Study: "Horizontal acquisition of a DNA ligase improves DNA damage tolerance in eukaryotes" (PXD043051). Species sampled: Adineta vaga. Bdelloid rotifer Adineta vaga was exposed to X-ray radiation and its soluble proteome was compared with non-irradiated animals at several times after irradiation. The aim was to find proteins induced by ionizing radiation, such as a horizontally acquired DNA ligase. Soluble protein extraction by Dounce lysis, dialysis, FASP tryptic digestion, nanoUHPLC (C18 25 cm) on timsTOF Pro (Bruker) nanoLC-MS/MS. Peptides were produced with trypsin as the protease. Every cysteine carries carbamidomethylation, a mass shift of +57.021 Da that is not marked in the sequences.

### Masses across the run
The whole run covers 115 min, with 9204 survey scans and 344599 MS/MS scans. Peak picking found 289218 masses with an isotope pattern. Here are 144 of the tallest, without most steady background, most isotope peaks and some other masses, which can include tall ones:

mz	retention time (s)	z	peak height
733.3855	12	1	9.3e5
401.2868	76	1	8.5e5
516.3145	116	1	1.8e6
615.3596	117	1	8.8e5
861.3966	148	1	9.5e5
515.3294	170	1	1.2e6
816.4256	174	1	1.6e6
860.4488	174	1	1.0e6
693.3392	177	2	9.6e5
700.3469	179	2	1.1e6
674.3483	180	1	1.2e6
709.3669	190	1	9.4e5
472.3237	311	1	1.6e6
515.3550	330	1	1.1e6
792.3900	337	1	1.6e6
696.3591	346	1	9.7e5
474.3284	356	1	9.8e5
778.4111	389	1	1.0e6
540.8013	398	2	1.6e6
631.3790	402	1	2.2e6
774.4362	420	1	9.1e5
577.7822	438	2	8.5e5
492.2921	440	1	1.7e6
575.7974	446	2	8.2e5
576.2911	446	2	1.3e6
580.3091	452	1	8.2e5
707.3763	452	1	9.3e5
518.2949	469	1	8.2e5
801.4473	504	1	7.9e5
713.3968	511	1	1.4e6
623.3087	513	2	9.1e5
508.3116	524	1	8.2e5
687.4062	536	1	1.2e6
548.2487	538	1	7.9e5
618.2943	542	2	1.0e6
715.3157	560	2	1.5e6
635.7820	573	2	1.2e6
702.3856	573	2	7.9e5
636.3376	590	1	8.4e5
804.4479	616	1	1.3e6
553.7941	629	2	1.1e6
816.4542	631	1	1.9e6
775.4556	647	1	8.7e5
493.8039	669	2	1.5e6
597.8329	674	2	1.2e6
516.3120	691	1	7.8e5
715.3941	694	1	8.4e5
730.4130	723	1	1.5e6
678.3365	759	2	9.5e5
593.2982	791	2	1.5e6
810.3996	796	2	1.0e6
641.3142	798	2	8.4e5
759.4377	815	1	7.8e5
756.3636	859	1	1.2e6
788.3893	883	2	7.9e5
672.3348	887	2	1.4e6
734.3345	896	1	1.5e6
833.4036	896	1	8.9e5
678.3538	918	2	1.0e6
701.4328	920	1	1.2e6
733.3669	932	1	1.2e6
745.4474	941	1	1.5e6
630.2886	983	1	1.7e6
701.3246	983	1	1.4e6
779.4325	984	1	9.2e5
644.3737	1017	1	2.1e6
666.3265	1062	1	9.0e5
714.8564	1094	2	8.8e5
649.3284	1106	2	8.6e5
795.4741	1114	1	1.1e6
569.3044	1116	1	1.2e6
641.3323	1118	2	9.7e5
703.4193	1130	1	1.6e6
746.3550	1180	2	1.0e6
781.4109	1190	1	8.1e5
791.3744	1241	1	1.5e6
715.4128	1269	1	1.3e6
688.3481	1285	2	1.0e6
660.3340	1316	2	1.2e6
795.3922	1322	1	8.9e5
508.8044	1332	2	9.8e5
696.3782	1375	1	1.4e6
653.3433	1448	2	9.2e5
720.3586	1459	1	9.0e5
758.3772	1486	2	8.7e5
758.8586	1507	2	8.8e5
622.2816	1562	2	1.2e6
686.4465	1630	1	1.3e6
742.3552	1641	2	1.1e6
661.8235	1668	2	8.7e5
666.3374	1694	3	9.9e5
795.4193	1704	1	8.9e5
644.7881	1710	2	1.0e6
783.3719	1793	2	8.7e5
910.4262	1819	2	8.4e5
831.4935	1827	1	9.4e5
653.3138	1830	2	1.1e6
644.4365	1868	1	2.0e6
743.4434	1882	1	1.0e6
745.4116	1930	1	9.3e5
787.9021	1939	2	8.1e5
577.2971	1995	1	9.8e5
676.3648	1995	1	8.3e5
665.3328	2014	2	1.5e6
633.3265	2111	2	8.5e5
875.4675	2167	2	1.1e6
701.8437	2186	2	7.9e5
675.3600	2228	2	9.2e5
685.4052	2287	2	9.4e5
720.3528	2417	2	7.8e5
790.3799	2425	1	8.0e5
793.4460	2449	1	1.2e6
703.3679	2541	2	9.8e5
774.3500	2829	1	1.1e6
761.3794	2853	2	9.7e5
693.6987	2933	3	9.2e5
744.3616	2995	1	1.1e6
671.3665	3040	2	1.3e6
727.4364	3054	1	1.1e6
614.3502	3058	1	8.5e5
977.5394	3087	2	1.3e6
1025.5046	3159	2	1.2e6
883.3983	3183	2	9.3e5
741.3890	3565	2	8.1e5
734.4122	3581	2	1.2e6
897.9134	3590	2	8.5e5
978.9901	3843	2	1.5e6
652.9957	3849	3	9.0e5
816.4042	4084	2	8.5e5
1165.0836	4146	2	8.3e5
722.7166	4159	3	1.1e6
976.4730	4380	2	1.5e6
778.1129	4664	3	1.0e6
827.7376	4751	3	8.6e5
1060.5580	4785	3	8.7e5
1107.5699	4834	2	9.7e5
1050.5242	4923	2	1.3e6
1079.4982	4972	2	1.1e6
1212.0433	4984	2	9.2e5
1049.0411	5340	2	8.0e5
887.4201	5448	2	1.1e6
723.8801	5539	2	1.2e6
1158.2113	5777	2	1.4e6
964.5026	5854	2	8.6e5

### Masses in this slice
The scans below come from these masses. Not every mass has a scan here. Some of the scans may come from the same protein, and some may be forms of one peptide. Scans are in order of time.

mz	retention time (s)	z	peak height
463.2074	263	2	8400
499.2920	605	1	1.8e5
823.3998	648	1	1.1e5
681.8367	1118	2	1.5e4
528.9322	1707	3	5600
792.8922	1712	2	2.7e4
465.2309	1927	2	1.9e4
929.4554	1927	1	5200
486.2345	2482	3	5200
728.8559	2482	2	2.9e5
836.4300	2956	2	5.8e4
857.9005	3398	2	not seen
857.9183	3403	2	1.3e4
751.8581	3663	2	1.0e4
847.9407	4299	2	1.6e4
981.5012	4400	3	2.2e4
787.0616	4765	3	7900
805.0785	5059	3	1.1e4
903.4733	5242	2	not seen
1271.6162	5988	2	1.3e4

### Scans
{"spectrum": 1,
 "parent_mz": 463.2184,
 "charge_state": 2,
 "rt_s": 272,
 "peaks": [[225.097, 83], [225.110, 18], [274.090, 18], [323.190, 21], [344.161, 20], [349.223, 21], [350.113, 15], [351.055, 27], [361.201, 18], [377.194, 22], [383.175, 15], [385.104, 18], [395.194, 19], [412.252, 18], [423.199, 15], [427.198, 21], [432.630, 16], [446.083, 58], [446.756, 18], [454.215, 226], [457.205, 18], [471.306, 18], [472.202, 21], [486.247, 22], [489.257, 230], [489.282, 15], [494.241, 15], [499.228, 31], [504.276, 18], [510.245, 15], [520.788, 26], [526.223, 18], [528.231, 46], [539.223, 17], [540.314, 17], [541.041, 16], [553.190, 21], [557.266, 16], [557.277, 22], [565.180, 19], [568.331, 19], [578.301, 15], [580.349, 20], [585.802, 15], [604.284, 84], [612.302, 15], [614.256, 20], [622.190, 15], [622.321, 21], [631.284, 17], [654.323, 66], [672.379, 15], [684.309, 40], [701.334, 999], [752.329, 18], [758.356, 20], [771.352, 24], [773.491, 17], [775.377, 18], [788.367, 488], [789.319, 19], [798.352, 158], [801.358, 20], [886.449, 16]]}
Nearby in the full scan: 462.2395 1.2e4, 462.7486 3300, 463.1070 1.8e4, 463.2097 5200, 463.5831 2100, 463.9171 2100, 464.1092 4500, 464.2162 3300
Rank 1: HSPDQWR
Reliability: secure, 98%
Close rivals: none close
Source protein: SCP domain-containing protein (EDS130_LOCUS23943, A0A814NEL4, Adineta ricciae)
Fragment ions:
- 361.201: y2+
- 489.257: y3+
- 604.284: y4+
- 701.334: y5+
- 788.367: y6+
- 225.097: b2+
- 684.309: y5-NH3+
- 771.352: y6-NH3+
- 454.215: prec-H2O++

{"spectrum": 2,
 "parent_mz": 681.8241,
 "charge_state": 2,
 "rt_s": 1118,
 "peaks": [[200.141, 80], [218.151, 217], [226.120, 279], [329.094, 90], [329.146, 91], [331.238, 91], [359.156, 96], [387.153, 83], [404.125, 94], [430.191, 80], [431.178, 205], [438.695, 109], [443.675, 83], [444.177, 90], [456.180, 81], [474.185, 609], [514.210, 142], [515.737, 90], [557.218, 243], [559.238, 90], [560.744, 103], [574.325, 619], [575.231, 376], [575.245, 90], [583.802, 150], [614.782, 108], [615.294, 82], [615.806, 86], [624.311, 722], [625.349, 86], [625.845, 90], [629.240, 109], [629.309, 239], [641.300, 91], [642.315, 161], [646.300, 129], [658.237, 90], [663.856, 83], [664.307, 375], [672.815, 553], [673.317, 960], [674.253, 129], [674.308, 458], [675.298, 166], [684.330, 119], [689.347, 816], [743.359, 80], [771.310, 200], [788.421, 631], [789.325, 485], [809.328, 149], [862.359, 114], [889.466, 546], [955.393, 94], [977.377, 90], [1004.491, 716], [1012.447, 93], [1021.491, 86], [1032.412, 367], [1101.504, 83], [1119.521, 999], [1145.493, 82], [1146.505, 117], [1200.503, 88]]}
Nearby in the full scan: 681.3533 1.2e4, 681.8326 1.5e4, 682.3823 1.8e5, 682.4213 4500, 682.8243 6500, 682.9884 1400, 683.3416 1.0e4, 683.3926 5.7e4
Rank 1: DKDDTIDNEVAK
Reliability: secure, 99%
Close rivals: none close
Source protein: Uncharacterized protein (BJG266_LOCUS9994, A0A813YYY7, Adineta steineri)
Fragment ions:
- 218.151: y2+
- 788.421: y7+
- 889.466: y8+
- 1004.491: y9+
- 1119.521: y10+
- 624.311: y11++
- 359.156: b3+
- 474.185: b4+
- 575.231: b5+
- 1145.493: b10+
- 200.141: y2-H2O+
- 1101.504: y10-H2O+
- 615.806: y11-NH3++
- 226.120: b2-H2O+
- 456.180: b4-H2O+
- 557.218: b5-H2O+
- 672.815: prec-H2O++
- 673.317: prec-NH3++

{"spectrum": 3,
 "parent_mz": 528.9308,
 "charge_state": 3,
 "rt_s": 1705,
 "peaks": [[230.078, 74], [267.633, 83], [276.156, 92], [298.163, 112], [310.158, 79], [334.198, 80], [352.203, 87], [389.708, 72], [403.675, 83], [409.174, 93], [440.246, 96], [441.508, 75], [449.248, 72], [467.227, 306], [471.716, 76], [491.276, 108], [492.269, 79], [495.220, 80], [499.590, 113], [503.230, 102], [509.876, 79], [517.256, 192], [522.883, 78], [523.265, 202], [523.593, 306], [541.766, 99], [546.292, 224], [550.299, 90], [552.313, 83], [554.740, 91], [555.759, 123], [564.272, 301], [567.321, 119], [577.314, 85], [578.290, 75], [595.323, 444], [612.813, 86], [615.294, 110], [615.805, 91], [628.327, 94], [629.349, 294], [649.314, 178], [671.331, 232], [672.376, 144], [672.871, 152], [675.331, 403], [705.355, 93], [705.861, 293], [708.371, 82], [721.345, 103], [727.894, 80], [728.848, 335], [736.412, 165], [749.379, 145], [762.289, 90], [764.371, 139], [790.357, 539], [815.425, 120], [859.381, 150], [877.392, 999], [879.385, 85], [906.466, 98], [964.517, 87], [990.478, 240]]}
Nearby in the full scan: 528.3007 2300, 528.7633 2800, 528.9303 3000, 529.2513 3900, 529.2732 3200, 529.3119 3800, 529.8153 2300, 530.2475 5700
Rank 1: KDLTHLSDEEIER
Reliability: secure, 99%
Close rivals: none close
Source protein: a variant or close relative of EF-hand domain-containing protein (BJG266_LOCUS2605, A0A813PNJ0, Adineta steineri)
Fragment ions:
- 546.292: y4+
- 675.331: y5+
- 790.357: y6+
- 877.392: y7+
- 990.478: y8+
- 564.272: y9++
- 671.331: y11++
- 728.848: y12++
- 595.323: b5+
- 298.163: b5++
- 859.381: y7-H2O+
- 555.759: y9-NH3++
- 440.246: b4-H2O+
- 577.314: b5-H2O+
- 578.290: b5-NH3+
- 389.708: b7-NH3++
- 523.265: prec-NH3+++
- 467.227: internal DLTH

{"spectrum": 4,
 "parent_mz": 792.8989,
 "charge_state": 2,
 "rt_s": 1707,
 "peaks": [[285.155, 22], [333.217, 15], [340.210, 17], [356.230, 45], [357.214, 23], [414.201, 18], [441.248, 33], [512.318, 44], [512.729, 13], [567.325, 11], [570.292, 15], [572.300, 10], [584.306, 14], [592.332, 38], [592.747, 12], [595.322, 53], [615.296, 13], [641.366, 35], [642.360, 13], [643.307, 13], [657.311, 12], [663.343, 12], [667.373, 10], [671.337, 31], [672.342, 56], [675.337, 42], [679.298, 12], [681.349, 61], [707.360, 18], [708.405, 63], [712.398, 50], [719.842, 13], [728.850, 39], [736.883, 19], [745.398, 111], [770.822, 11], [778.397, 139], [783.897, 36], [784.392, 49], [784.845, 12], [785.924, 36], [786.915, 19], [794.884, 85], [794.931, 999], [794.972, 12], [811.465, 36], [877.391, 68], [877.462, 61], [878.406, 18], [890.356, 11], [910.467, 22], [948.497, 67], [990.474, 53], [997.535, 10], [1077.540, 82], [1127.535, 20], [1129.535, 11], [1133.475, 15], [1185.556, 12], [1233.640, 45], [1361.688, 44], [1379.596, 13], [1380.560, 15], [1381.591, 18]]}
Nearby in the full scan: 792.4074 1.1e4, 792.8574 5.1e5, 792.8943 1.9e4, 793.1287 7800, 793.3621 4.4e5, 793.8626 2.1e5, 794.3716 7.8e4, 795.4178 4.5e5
Same neutral mass as scan 3, at another charge and at about the same time. Recurring here: scan 3's b5+, y5+, y7+, y8+, y11++ and y12++.
Rank 1: KDLTHLSDEEIER
Reliability: secure, 99%
Close rivals: none close
Source protein: a variant or close relative of EF-hand domain-containing protein (BJG266_LOCUS2605, A0A813PNJ0, Adineta steineri)
Fragment ions:
- 675.337: y5+
- 877.391: y7+
- 990.474: y8+
- 1127.535: y9+
- 671.337: y11++
- 728.850: y12++
- 357.214: b3+
- 595.322: b5+
- 708.405: b6+
- 910.467: b8+
- 719.842: y12-H2O++
- 567.325: a5+
- 783.897: prec-H2O++
- 784.392: prec-NH3++

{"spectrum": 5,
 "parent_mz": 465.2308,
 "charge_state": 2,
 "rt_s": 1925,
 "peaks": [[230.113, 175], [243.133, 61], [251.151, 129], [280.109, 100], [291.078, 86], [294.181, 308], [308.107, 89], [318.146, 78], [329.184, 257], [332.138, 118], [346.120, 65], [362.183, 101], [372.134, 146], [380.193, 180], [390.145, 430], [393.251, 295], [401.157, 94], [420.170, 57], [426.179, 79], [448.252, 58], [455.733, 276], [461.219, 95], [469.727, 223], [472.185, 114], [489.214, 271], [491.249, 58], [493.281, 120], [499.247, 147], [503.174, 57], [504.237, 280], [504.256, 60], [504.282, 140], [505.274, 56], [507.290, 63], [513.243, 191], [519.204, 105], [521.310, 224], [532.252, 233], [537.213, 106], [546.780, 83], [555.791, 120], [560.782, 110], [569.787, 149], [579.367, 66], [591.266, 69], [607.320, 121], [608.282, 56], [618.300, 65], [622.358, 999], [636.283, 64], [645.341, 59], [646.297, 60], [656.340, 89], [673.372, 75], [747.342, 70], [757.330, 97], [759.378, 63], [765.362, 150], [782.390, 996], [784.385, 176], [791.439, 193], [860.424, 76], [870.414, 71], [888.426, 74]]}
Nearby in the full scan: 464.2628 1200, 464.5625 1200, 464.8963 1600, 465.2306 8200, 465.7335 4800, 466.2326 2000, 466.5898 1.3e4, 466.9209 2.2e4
Rank 1: FCTQVFK
Reliability: secure, 98%
Close rivals: none close
Source protein: a variant or close relative of EF-hand domain-containing protein (BJG266_LOCUS2605, A0A813PNJ0, Adineta steineri)
Fragment ions:
- 294.181: y2+
- 393.251: y3+
- 521.310: y4+
- 622.358: y5+
- 782.390: y6+
- 308.107: b2+
- 537.213: b4+
- 636.283: b5+
- 504.282: y4-NH3+
- 765.362: y6-NH3+
- 519.204: b4-H2O+
- 280.109: a2+
- 329.184: internal TQV
- 372.134: internal CTQ-H2O
- 390.145: internal CTQ
- 489.214: internal CTQV

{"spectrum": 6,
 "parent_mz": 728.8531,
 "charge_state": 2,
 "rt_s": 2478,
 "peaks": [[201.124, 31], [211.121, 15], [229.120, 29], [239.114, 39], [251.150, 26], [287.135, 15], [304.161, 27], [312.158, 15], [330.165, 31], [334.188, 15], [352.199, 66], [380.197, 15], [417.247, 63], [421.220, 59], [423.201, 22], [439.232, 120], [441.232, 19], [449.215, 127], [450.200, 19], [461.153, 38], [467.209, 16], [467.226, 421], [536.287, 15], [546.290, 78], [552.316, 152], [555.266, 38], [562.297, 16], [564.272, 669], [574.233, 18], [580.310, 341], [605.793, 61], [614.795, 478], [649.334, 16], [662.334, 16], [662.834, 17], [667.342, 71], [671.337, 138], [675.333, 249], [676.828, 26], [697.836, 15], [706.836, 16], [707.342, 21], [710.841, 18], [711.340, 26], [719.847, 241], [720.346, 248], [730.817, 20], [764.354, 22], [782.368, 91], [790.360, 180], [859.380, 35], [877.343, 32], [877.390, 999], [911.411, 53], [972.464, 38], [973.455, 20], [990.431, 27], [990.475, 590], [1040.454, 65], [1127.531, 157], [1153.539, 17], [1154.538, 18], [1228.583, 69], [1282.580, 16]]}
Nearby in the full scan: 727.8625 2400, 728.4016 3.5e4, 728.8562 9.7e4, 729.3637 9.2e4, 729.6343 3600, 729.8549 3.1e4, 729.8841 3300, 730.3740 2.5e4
Compared with scan 3, this peptide measures about 128.08 Da lighter. Shared peaks include that scan's y4+, y5+, y6+, y7+, y8+, y9++ and y11++.
Rank 1: DLTHLSDEEIER
Reliability: secure, 99%
Close rivals: none close
Source protein: a variant or close relative of EF-hand domain-containing protein (BJG266_LOCUS2605, A0A813PNJ0, Adineta steineri)
Fragment ions:
- 304.161: y2+
- 417.247: y3+
- 546.290: y4+
- 675.333: y5+
- 790.360: y6+
- 877.390: y7+
- 990.475: y8+
- 1127.531: y9+
- 564.272: y9++
- 1228.583: y10+
- 614.795: y10++
- 671.337: y11++
- 229.120: b2+
- 330.165: b3+
- 467.226: b4+
- 580.310: b5+
- 667.342: b6+
- 782.368: b7+
- 911.411: b8+
- 1040.454: b9+
- 1153.539: b10+
- 1282.580: b11+
- 287.135: y2-NH3+
- 859.380: y7-H2O+
- 972.464: y8-H2O+
- 973.455: y8-NH3+
- 555.266: y9-H2O++
- 605.793: y10-H2O++
- 662.334: y11-H2O++
- 312.158: b3-H2O+
- 449.215: b4-H2O+
- 562.297: b5-H2O+
- 649.334: b6-H2O+
- 764.354: b7-H2O+
- 201.124: a2+
- 439.232: a4+
- 552.316: a5+
- 719.847: prec-H2O++
- 211.121: internal TH-CO
- 239.114: internal TH
- 251.150: internal HL
- 334.188: internal LTH-H2O
- 352.199: internal LTH
- 461.153: internal SDEE
- 662.834: y11-H2O++ iso1
- 720.346: prec-H2O++ iso1
- 1154.538: b10+ iso1

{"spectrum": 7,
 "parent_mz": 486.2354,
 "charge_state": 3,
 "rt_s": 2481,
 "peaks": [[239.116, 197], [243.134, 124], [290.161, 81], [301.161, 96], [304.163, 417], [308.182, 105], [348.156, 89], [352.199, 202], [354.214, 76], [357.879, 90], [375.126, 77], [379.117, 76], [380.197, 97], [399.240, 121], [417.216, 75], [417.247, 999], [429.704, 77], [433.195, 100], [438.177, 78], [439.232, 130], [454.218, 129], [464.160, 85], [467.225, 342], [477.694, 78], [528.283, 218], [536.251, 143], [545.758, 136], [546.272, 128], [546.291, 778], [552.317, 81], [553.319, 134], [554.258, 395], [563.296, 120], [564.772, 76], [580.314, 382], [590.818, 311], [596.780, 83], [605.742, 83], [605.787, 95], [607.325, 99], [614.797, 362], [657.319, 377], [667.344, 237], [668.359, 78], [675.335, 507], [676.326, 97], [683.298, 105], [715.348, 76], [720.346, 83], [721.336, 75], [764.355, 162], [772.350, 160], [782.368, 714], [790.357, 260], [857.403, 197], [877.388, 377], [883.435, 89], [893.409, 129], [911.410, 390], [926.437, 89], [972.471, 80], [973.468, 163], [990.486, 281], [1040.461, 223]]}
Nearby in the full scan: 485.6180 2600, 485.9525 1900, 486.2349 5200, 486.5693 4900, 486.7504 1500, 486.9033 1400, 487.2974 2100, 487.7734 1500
Same neutral mass as scan 6, at another charge and at about the same time. Recurring here: that scan's y2+, y3+, y4+, y5+, y6+, y7+, y8+ and y10++.
Rank 1: DLTHLSDEEIER
Reliability: secure, 99%
Close rivals: none close
Source protein: a variant or close relative of EF-hand domain-containing protein (BJG266_LOCUS2605, A0A813PNJ0, Adineta steineri)
Fragment ions:
- 304.163: y2+
- 417.247: y3+
- 546.291: y4+
- 675.335: y5+
- 790.357: y6+
- 877.388: y7+
- 990.486: y8+
- 614.797: y10++
- 467.225: b4+
- 580.314: b5+
- 667.344: b6+
- 782.368: b7+
- 911.410: b8+
- 1040.461: b9+
- 399.240: y3-H2O+
- 528.283: y4-H2O+
- 657.319: y5-H2O+
- 772.350: y6-H2O+
- 972.471: y8-H2O+
- 605.787: y10-H2O++
- 764.355: b7-H2O+
- 893.409: b8-H2O+
- 439.232: a4+
- 552.317: a5+
- 239.116: internal TH
- 243.134: internal EI
- 352.199: internal LTH

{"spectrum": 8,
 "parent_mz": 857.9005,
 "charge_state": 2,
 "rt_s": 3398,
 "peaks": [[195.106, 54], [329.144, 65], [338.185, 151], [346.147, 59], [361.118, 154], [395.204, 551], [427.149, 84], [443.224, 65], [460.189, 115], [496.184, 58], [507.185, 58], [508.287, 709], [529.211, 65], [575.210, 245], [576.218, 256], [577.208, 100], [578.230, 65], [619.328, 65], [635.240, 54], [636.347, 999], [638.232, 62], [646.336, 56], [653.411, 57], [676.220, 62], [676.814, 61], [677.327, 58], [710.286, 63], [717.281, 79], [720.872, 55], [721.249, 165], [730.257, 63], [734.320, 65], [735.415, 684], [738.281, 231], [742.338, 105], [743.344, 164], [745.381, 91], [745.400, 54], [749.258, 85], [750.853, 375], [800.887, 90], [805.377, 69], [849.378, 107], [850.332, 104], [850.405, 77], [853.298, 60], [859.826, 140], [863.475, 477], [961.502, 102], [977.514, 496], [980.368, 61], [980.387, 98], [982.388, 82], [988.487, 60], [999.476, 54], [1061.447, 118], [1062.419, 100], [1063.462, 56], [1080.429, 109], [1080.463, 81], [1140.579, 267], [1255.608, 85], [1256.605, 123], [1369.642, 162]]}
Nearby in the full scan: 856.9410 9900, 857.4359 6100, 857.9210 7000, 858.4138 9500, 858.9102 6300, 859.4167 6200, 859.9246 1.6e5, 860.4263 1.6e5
Rank 1: DVMNDYNQVQLGYR
Reliability: favoured, 70%
Close rivals: DVMNDYNQVQVAYR, outside chance, 30%
More than one peptide fits the precursor and some of the fragments.
Source protein: t-SNARE coiled-coil homology domain-containing protein (EDS130_LOCUS13984, A0A814FI69, Adineta ricciae), if the peptide is right
Fragment ions (first sequence):
- 338.185: y2+
- 395.204: y3+
- 508.287: y4+
- 636.347: y5+
- 735.415: y6+
- 863.475: y7+
- 977.514: y8+
- 1140.579: y9+
- 1255.608: y10+
- 1369.642: y11+
- 750.853: y12++
- 346.147: b3+
- 460.189: b4+
- 575.210: b5+
- 738.281: b6+
- 980.387: b8+
- 619.328: y5-NH3+
- 676.814: y11-NH3++
- 742.338: y12-NH3++
- 721.249: b6-NH3+
- 1061.447: b9-H2O+
- 1062.419: b9-NH3+
- 710.286: a6+
- 849.378: prec-NH3++
- 361.118: internal MND
- 507.185: internal NDYN
- 1256.605: y10+ iso1

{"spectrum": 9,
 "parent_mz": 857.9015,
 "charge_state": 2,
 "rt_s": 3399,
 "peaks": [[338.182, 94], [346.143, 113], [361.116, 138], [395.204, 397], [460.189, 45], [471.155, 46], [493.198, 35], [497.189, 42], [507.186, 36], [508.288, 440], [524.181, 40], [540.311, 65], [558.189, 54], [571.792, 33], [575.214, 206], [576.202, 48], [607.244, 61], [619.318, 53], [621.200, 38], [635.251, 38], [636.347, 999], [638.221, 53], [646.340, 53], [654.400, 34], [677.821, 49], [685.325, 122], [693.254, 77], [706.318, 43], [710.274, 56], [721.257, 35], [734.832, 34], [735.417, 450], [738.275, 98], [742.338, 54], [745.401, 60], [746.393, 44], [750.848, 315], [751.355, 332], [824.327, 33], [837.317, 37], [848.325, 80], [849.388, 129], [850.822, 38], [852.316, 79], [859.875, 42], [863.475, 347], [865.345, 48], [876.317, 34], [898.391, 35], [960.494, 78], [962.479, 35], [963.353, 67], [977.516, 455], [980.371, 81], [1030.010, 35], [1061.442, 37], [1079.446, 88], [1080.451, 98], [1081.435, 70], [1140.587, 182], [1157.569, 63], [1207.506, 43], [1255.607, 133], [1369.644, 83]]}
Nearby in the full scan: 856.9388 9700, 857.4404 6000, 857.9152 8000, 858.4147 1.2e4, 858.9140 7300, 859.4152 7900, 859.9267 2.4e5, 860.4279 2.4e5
Rank 1: DVMNDYNQVQLGYR
Reliability: favoured, 75%
Close rivals: DVMNDYNQVQVAYR, outside chance, 20%
More than one peptide fits the precursor and some of the fragments.
Source protein: t-SNARE coiled-coil homology domain-containing protein (EDS130_LOCUS13984, A0A814FI69, Adineta ricciae), if the peptide is right
Fragment ions (first sequence):
- 338.182: y2+
- 395.204: y3+
- 508.288: y4+
- 636.347: y5+
- 735.417: y6+
- 863.475: y7+
- 977.516: y8+
- 1140.587: y9+
- 1255.607: y10+
- 1369.644: y11+
- 685.325: y11++
- 750.848: y12++
- 346.143: b3+
- 460.189: b4+
- 575.214: b5+
- 738.275: b6+
- 852.316: b7+
- 980.371: b8+
- 1079.446: b9+
- 1207.506: b10+
- 619.318: y5-NH3+
- 960.494: y8-NH3+
- 742.338: y12-NH3++
- 558.189: b5-NH3+
- 963.353: b8-NH3+
- 1061.442: b9-H2O+
- 824.327: a7+
- 849.388: prec-NH3++
- 361.116: internal MND
- 507.186: internal NDYN
- 524.181: internal MNDY
- 751.355: y12++ iso1
- 1080.451: b9+ iso1

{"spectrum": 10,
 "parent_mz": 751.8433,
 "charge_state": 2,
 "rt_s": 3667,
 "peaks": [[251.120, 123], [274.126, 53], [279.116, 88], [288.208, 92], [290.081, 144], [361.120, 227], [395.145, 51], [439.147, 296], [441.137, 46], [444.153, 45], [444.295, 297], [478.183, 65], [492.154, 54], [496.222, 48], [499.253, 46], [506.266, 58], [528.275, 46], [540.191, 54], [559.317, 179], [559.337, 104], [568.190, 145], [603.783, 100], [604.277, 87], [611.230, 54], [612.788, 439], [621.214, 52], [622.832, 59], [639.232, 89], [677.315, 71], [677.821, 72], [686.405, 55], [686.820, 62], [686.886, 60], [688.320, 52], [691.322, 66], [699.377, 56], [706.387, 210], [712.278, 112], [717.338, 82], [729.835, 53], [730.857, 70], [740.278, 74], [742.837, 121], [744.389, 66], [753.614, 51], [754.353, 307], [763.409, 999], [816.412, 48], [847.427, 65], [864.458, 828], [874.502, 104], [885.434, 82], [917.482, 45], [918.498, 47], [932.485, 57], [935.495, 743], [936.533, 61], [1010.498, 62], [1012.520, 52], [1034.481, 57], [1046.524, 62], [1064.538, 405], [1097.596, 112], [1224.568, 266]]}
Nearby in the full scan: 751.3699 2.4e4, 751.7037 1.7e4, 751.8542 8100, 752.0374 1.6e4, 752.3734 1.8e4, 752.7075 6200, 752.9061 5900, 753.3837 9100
Rank 1: MFCEATGFDGVIR
Reliability: secure, 99%
Close rivals: none close
Source protein: Cytochrome c oxidase assembly protein COX11, mitochondrial (JYZ213_LOCUS19428, A0A814LF60, Adineta steineri)
Fragment ions:
- 444.295: y4+
- 559.317: y5+
- 706.387: y6+
- 763.409: y7+
- 864.458: y8+
- 935.495: y9+
- 1064.538: y10+
- 1224.568: y11+
- 612.788: y11++
- 279.116: b2+
- 439.147: b3+
- 568.190: b4+
- 639.232: b5+
- 740.278: b6+
- 847.427: y8-NH3+
- 917.482: y9-H2O+
- 1046.524: y10-H2O+
- 603.783: y11-H2O++
- 604.277: y11-NH3++
- 677.315: y12-H2O++
- 621.214: b5-H2O+
- 251.120: a2+
- 540.191: a4+
- 611.230: a5+
- 712.278: a6+
- 742.837: prec-H2O++
- 290.081: internal CE
- 361.120: internal CEA
- 677.821: y12-H2O++ iso1

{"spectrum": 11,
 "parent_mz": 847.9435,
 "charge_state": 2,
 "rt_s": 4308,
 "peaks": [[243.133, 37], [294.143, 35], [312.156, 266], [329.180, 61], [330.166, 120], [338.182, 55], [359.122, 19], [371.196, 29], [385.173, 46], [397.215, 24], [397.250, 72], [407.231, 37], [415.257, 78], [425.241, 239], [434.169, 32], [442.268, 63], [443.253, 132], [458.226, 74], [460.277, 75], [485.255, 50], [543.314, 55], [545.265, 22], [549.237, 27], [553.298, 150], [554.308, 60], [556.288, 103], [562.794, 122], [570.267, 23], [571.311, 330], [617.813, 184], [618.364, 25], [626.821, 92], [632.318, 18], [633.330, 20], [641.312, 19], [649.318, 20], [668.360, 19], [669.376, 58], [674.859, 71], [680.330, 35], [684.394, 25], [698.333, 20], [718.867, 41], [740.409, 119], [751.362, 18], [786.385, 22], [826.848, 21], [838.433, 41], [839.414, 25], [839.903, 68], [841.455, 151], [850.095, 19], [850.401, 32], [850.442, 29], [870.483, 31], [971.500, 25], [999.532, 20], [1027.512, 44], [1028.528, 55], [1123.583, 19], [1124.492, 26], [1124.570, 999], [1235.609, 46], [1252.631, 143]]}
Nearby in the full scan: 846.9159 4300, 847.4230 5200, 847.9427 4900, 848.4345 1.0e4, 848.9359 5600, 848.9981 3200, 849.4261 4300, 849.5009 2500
Rank 1: EISIQPGETALAFYR
Reliability: secure, 99%
Close rivals: none close
Source protein: a variant or close relative of Cytochrome c oxidase assembly protein COX11, mitochondrial (JYZ213_LOCUS19428, A0A814LF60, Adineta steineri)
Fragment ions:
- 338.182: y2+
- 485.255: y3+
- 556.288: y4+
- 669.376: y5+
- 740.409: y6+
- 841.455: y7+
- 1027.512: y9+
- 1124.570: y10+
- 562.794: y10++
- 1252.631: y11+
- 626.821: y11++
- 243.133: b2+
- 330.166: b3+
- 443.253: b4+
- 571.311: b5+
- 668.360: b6+
- 1235.609: y11-NH3+
- 617.813: y11-H2O++
- 674.859: y12-NH3++
- 312.156: b3-H2O+
- 425.241: b4-H2O+
- 553.298: b5-H2O+
- 415.257: a4+
- 543.314: a5+
- 839.414: prec-NH3++
- 329.180: internal SIQ
- 385.173: internal PGET
- 442.268: internal ISIQ

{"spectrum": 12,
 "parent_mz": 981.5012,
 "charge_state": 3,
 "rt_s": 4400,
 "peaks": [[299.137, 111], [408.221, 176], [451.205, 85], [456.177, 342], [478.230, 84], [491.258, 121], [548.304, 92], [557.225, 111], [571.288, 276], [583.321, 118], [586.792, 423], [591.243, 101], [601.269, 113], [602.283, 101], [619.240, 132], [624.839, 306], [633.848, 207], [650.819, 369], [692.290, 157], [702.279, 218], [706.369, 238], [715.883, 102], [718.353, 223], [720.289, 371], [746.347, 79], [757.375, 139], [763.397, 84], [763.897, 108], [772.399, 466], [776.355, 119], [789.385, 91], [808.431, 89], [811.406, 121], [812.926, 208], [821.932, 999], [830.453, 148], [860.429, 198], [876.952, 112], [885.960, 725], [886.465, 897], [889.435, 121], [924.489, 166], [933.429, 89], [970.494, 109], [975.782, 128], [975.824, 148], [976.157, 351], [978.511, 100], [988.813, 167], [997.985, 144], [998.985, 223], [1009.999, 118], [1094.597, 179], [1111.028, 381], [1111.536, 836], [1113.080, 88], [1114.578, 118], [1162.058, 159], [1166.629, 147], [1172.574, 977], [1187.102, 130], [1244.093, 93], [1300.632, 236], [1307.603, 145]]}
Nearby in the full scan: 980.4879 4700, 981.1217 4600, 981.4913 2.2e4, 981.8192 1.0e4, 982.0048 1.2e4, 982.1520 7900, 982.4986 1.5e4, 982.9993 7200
Rank 1: NESNRPIIGIATYNVQPSQAAFYFNK
Reliability: secure, 99%
Close rivals: none close
Source protein: Cytochrome c oxidase assembly protein COX11, mitochondrial (JYZ213_LOCUS19428, A0A814LF60, Adineta steineri)
Fragment ions:
- 408.221: y3+
- 571.288: y4+
- 718.353: y5+
- 789.385: y6+
- 860.429: y7+
- 1172.574: y10+
- 586.792: y10++
- 1300.632: y11+
- 650.819: y11++
- 757.375: y13++
- 889.435: y15++
- 1009.999: y18++
- 601.269: b5+
- 811.406: b7+
- 924.489: b8+
- 491.258: b9++
- 1094.597: b10+
- 583.321: b11++
- 633.848: b12++
- 772.399: b14++
- 821.932: b15++
- 885.960: b16++
- 1113.080: b21++
- 1114.578: y20-NH3++
- 624.839: b12-H2O++
- 706.369: b13-H2O++
- 763.397: b14-H2O++
- 812.926: b15-H2O++
- 876.952: b16-H2O++
- 975.824: prec-NH3+++
- 478.230: internal TYNV
- 763.897: b14-H2O++ iso1
- 886.465: b16++ iso1
- 976.157: prec-NH3+++ iso1

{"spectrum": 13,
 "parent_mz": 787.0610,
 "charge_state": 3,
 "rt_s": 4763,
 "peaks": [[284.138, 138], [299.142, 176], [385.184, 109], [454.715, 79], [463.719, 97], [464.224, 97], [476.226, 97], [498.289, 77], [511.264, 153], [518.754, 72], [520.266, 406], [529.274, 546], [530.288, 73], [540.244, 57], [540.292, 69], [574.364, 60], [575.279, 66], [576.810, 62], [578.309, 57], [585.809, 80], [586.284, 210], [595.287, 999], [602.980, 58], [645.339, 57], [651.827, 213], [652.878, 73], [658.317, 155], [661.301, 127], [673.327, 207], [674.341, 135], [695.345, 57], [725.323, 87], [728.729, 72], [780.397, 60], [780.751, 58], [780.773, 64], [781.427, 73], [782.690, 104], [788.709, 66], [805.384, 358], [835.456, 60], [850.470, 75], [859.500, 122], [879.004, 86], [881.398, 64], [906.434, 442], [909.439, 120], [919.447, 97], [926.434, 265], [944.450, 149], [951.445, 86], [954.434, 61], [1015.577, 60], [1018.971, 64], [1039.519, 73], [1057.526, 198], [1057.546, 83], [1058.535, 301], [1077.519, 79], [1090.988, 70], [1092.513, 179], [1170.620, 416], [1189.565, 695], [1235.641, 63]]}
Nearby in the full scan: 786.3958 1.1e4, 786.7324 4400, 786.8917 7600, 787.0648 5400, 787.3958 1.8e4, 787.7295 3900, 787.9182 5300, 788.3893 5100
Rank 1: IHFSSTPSSLLPWTFEPEQR
Reliability: probable, 90%
Close rivals: none close
Source protein: Cytochrome c oxidase assembly protein COX11, mitochondrial (JYZ213_LOCUS19428, A0A814LF60, Adineta steineri)
Fragment ions:
- 529.274: y4+
- 658.317: y5+
- 805.384: y6+
- 906.434: y7+
- 1092.513: y8+
- 1189.565: y9+
- 595.287: y9++
- 651.827: y10++
- 673.327: b6+
- 944.450: b9+
- 1057.526: b10+
- 1170.620: b11+
- 585.809: b11++
- 511.264: y4-H2O+
- 586.284: y9-H2O++
- 926.434: b9-H2O+
- 463.719: b9-H2O++
- 1039.519: b10-H2O+
- 520.266: b10-H2O++
- 576.810: b11-H2O++
- 645.339: a6+
- 284.138: internal PW
- 661.301: internal PWTFE
- 464.224: b9-H2O++ iso1

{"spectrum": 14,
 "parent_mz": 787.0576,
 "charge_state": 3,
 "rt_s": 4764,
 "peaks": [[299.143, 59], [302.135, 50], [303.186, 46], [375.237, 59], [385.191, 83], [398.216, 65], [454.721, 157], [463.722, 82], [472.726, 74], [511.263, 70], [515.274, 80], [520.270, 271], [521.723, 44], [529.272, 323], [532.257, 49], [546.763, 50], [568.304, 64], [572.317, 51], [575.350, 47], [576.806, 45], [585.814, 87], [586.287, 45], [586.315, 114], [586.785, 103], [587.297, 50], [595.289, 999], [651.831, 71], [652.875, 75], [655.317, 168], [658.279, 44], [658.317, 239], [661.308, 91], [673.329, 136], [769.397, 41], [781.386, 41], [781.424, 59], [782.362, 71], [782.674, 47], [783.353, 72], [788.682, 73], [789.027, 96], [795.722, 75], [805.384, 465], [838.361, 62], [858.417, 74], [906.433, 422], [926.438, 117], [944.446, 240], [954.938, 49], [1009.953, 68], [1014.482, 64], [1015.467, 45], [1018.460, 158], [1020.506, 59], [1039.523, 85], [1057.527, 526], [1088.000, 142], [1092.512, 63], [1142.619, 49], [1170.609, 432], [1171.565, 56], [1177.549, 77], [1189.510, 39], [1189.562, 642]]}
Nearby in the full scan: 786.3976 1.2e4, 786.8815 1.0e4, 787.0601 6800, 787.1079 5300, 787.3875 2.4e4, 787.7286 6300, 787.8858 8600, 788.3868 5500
The same precursor as scan 13 and at about the same time. Shared peaks include scan 13's y4+, y5+, y6+, y7+, y8+, y9+, y9++ and y10++.
Rank 1: IHFSSTPSSLLPWTFEPEQR
Reliability: secure, 99%
Close rivals: none close
Source protein: Cytochrome c oxidase assembly protein COX11, mitochondrial (JYZ213_LOCUS19428, A0A814LF60, Adineta steineri)
Fragment ions:
- 529.272: y4+
- 658.317: y5+
- 805.384: y6+
- 906.433: y7+
- 1092.512: y8+
- 546.763: y8++
- 1189.562: y9+
- 595.289: y9++
- 651.831: y10++
- 398.216: b3+
- 673.329: b6+
- 944.446: b9+
- 472.726: b9++
- 1057.527: b10+
- 1170.609: b11+
- 585.814: b11++
- 511.263: y4-H2O+
- 1171.565: y9-H2O+
- 586.287: y9-H2O++
- 655.317: b6-H2O+
- 926.438: b9-H2O+
- 463.722: b9-H2O++
- 1039.523: b10-H2O+
- 520.270: b10-H2O++
- 576.806: b11-H2O++
- 1142.619: a11+
- 781.386: prec-NH3+++
- 532.257: internal PWTF
- 586.315: b11++ iso1

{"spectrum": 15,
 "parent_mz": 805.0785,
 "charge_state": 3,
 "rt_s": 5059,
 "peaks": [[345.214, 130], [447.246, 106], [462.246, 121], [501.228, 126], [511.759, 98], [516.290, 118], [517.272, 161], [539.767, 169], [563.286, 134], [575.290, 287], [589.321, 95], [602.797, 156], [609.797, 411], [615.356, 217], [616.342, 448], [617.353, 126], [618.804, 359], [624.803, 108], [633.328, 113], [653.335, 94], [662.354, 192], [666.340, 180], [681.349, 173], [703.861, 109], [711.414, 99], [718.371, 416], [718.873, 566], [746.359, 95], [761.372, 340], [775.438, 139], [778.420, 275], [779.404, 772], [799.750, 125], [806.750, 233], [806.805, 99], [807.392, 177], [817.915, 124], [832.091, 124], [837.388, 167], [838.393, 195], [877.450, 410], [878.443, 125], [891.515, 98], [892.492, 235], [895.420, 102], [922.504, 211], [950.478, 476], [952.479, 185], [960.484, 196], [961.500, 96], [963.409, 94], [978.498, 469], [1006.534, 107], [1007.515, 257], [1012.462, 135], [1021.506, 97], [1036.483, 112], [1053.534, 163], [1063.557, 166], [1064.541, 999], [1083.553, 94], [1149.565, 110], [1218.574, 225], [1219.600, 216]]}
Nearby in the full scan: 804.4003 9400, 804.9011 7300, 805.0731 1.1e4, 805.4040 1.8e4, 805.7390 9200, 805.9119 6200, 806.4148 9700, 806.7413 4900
Rank 1: unknown

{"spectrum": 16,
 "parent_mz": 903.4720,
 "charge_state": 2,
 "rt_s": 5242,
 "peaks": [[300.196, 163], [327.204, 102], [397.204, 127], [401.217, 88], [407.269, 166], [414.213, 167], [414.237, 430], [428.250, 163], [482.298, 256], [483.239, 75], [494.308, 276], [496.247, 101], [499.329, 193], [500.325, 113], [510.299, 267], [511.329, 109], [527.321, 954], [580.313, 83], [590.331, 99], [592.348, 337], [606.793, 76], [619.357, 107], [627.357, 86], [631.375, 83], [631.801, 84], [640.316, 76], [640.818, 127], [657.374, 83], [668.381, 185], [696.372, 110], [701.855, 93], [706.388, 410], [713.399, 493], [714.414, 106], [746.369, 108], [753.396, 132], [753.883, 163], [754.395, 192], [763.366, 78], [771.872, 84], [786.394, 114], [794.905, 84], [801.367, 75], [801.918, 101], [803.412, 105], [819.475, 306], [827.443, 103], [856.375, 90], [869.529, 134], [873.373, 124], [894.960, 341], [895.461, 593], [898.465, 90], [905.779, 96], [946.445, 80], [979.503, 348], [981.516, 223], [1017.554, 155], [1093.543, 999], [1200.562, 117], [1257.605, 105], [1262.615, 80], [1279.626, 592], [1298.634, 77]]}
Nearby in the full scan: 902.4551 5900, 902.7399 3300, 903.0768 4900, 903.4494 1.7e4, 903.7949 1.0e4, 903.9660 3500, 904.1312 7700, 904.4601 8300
Rank 1: TLVNVWNCLNGQFIK
Reliability: favoured, 75%
Close rivals: none close
Fragment ions:
- 407.269: y3+
- 592.348: y5+
- 706.388: y6+
- 819.475: y7+
- 979.503: y8+
- 1093.543: y9+
- 1279.626: y10+
- 640.316: y10++
- 428.250: b4+
- 527.321: b5+
- 713.399: b6+
- 827.443: b7+
- 1262.615: y10-NH3+
- 631.801: y10-NH3++
- 510.299: b5-NH3+
- 696.372: b6-NH3+
- 894.960: prec-NH3++
- 327.204: internal LVN
- 895.461: prec-NH3++ iso1

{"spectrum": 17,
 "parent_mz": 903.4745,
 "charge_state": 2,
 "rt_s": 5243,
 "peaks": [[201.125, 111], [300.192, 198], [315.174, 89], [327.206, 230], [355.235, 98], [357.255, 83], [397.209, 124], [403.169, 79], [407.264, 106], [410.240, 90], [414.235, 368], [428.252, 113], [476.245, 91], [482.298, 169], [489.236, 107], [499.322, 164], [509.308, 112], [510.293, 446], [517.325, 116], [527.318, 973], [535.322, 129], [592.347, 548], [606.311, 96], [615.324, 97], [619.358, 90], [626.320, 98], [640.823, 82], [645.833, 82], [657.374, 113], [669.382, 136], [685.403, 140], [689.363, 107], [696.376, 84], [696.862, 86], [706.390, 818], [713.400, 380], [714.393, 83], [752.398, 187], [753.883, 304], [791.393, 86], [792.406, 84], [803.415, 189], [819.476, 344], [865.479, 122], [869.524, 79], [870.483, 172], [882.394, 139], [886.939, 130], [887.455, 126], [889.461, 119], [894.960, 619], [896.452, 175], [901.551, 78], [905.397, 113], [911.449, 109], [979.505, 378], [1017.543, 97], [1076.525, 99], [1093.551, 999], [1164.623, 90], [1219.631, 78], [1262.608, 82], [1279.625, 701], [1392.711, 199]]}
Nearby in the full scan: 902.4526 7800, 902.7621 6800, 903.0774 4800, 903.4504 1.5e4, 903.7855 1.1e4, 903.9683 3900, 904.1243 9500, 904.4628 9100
Rank 1: TLVNVWNCLNGQFIK
Reliability: favoured, 75%
Close rivals: none close
Fragment ions:
- 407.264: y3+
- 535.322: y4+
- 592.347: y5+
- 706.390: y6+
- 819.476: y7+
- 410.240: y7++
- 979.505: y8+
- 1093.551: y9+
- 1279.625: y10+
- 428.252: b4+
- 527.318: b5+
- 713.400: b6+
- 689.363: y6-NH3+
- 1076.525: y9-NH3+
- 1262.608: y10-NH3+
- 509.308: b5-H2O+
- 510.293: b5-NH3+
- 696.376: b6-NH3+
- 499.322: a5+
- 685.403: a6+
- 894.960: prec-NH3++
- 327.206: internal LVN

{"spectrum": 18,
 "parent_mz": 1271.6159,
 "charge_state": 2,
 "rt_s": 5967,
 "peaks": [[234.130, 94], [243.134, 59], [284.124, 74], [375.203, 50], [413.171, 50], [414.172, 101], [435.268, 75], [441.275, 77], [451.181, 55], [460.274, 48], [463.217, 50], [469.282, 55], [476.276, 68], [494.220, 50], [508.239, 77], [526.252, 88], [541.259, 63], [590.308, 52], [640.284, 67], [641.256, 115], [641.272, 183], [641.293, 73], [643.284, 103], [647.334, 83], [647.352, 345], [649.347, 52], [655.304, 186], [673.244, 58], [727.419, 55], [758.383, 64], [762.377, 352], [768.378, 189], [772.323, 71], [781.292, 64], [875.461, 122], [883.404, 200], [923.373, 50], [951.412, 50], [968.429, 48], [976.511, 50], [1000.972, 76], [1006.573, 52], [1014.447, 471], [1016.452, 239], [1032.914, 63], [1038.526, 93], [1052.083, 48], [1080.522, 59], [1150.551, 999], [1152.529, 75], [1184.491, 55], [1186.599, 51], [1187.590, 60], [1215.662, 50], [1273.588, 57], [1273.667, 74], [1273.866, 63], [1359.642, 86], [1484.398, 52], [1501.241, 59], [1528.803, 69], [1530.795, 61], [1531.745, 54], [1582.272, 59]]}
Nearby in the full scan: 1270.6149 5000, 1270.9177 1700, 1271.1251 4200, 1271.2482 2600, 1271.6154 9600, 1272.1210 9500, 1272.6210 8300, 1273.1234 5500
Rank 1: LEPGEEIDMPVFFYIDPD(me)FVR
Reliability: uncertain, 50%
Close rivals: LEPGEEIDMPVFFYIDPDFVR(me), outside chance, 35%
Too few site-determining ions to place the modification firmly.
Source protein: Cytochrome c oxidase assembly protein COX11, mitochondrial (JYZ213_LOCUS19428, A0A814LF60, Adineta steineri)
Fragment ions (first sequence):
- 647.352: y5+
- 762.377: y6+
- 875.461: y7+
- 1038.526: y8+
- 1150.551: y19++
- 243.134: b2+
- 526.252: b5+
- 768.378: b7+
- 883.404: b8+
- 1014.447: b9+
- 508.239: b5-H2O+
- 284.124: internal EPG

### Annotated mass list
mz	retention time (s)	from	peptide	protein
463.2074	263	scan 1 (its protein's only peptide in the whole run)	HSPDQWR	SCP domain-containing protein (A0A814NEL4) (rests on one peptide)
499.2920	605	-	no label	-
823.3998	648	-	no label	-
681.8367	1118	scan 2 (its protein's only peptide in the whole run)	DKDDTIDNEVAK	Uncharacterized protein (A0A813YYY7) (rests on one peptide)
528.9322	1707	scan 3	KDLTHLSDEEIER	a variant or close relative of EF-hand domain-containing protein (A0A813PNJ0)
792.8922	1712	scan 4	KDLTHLSDEEIER	a variant or close relative of EF-hand domain-containing protein (A0A813PNJ0)
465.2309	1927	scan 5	FCTQVFK	a variant or close relative of EF-hand domain-containing protein (A0A813PNJ0)
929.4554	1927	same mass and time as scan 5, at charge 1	FCTQVFK	a variant or close relative of EF-hand domain-containing protein (A0A813PNJ0)
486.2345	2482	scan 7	DLTHLSDEEIER	a variant or close relative of EF-hand domain-containing protein (A0A813PNJ0)
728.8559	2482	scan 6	DLTHLSDEEIER	a variant or close relative of EF-hand domain-containing protein (A0A813PNJ0)
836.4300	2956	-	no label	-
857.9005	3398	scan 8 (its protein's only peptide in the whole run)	DVMNDYNQVQLGYR (uncertain)	t-SNARE coiled-coil homology domain-containing protein (A0A814FI69), if the peptide is right (rests on one peptide)
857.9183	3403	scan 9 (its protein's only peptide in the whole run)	DVMNDYNQVQLGYR (uncertain)	t-SNARE coiled-coil homology domain-containing protein (A0A814FI69), if the peptide is right (rests on one peptide)
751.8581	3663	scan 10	MFCEATGFDGVIR	Cytochrome c oxidase assembly protein COX11, mitochondrial (A0A814LF60)
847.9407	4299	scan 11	EISIQPGETALAFYR	a variant or close relative of Cytochrome c oxidase assembly protein COX11, mitochondrial (A0A814LF60)
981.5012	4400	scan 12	NESNRPIIGIATYNVQPSQAAFYFNK	Cytochrome c oxidase assembly protein COX11, mitochondrial (A0A814LF60)
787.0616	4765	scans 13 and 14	IHFSSTPSSLLPWTFEPEQR	Cytochrome c oxidase assembly protein COX11, mitochondrial (A0A814LF60)
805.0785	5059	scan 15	no label	-
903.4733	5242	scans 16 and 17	TLVNVWNCLNGQFIK (uncertain)	-
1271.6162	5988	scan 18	LEPGEEIDMPVFFYIDPD(me)FVR (site uncertain)	Cytochrome c oxidase assembly protein COX11, mitochondrial (A0A814LF60)

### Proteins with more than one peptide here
- Scans 3, 4, 5, 6 and 7: 3 peptides of EF-hand domain-containing protein (BJG266_LOCUS2605, A0A813PNJ0, Adineta steineri) or of its close relatives.
- Scans 10, 11, 12, 13, 14 and 18: 5 peptides of Cytochrome c oxidase assembly protein COX11, mitochondrial (JYZ213_LOCUS19428, A0A814LF60, Adineta steineri) or of its close relatives.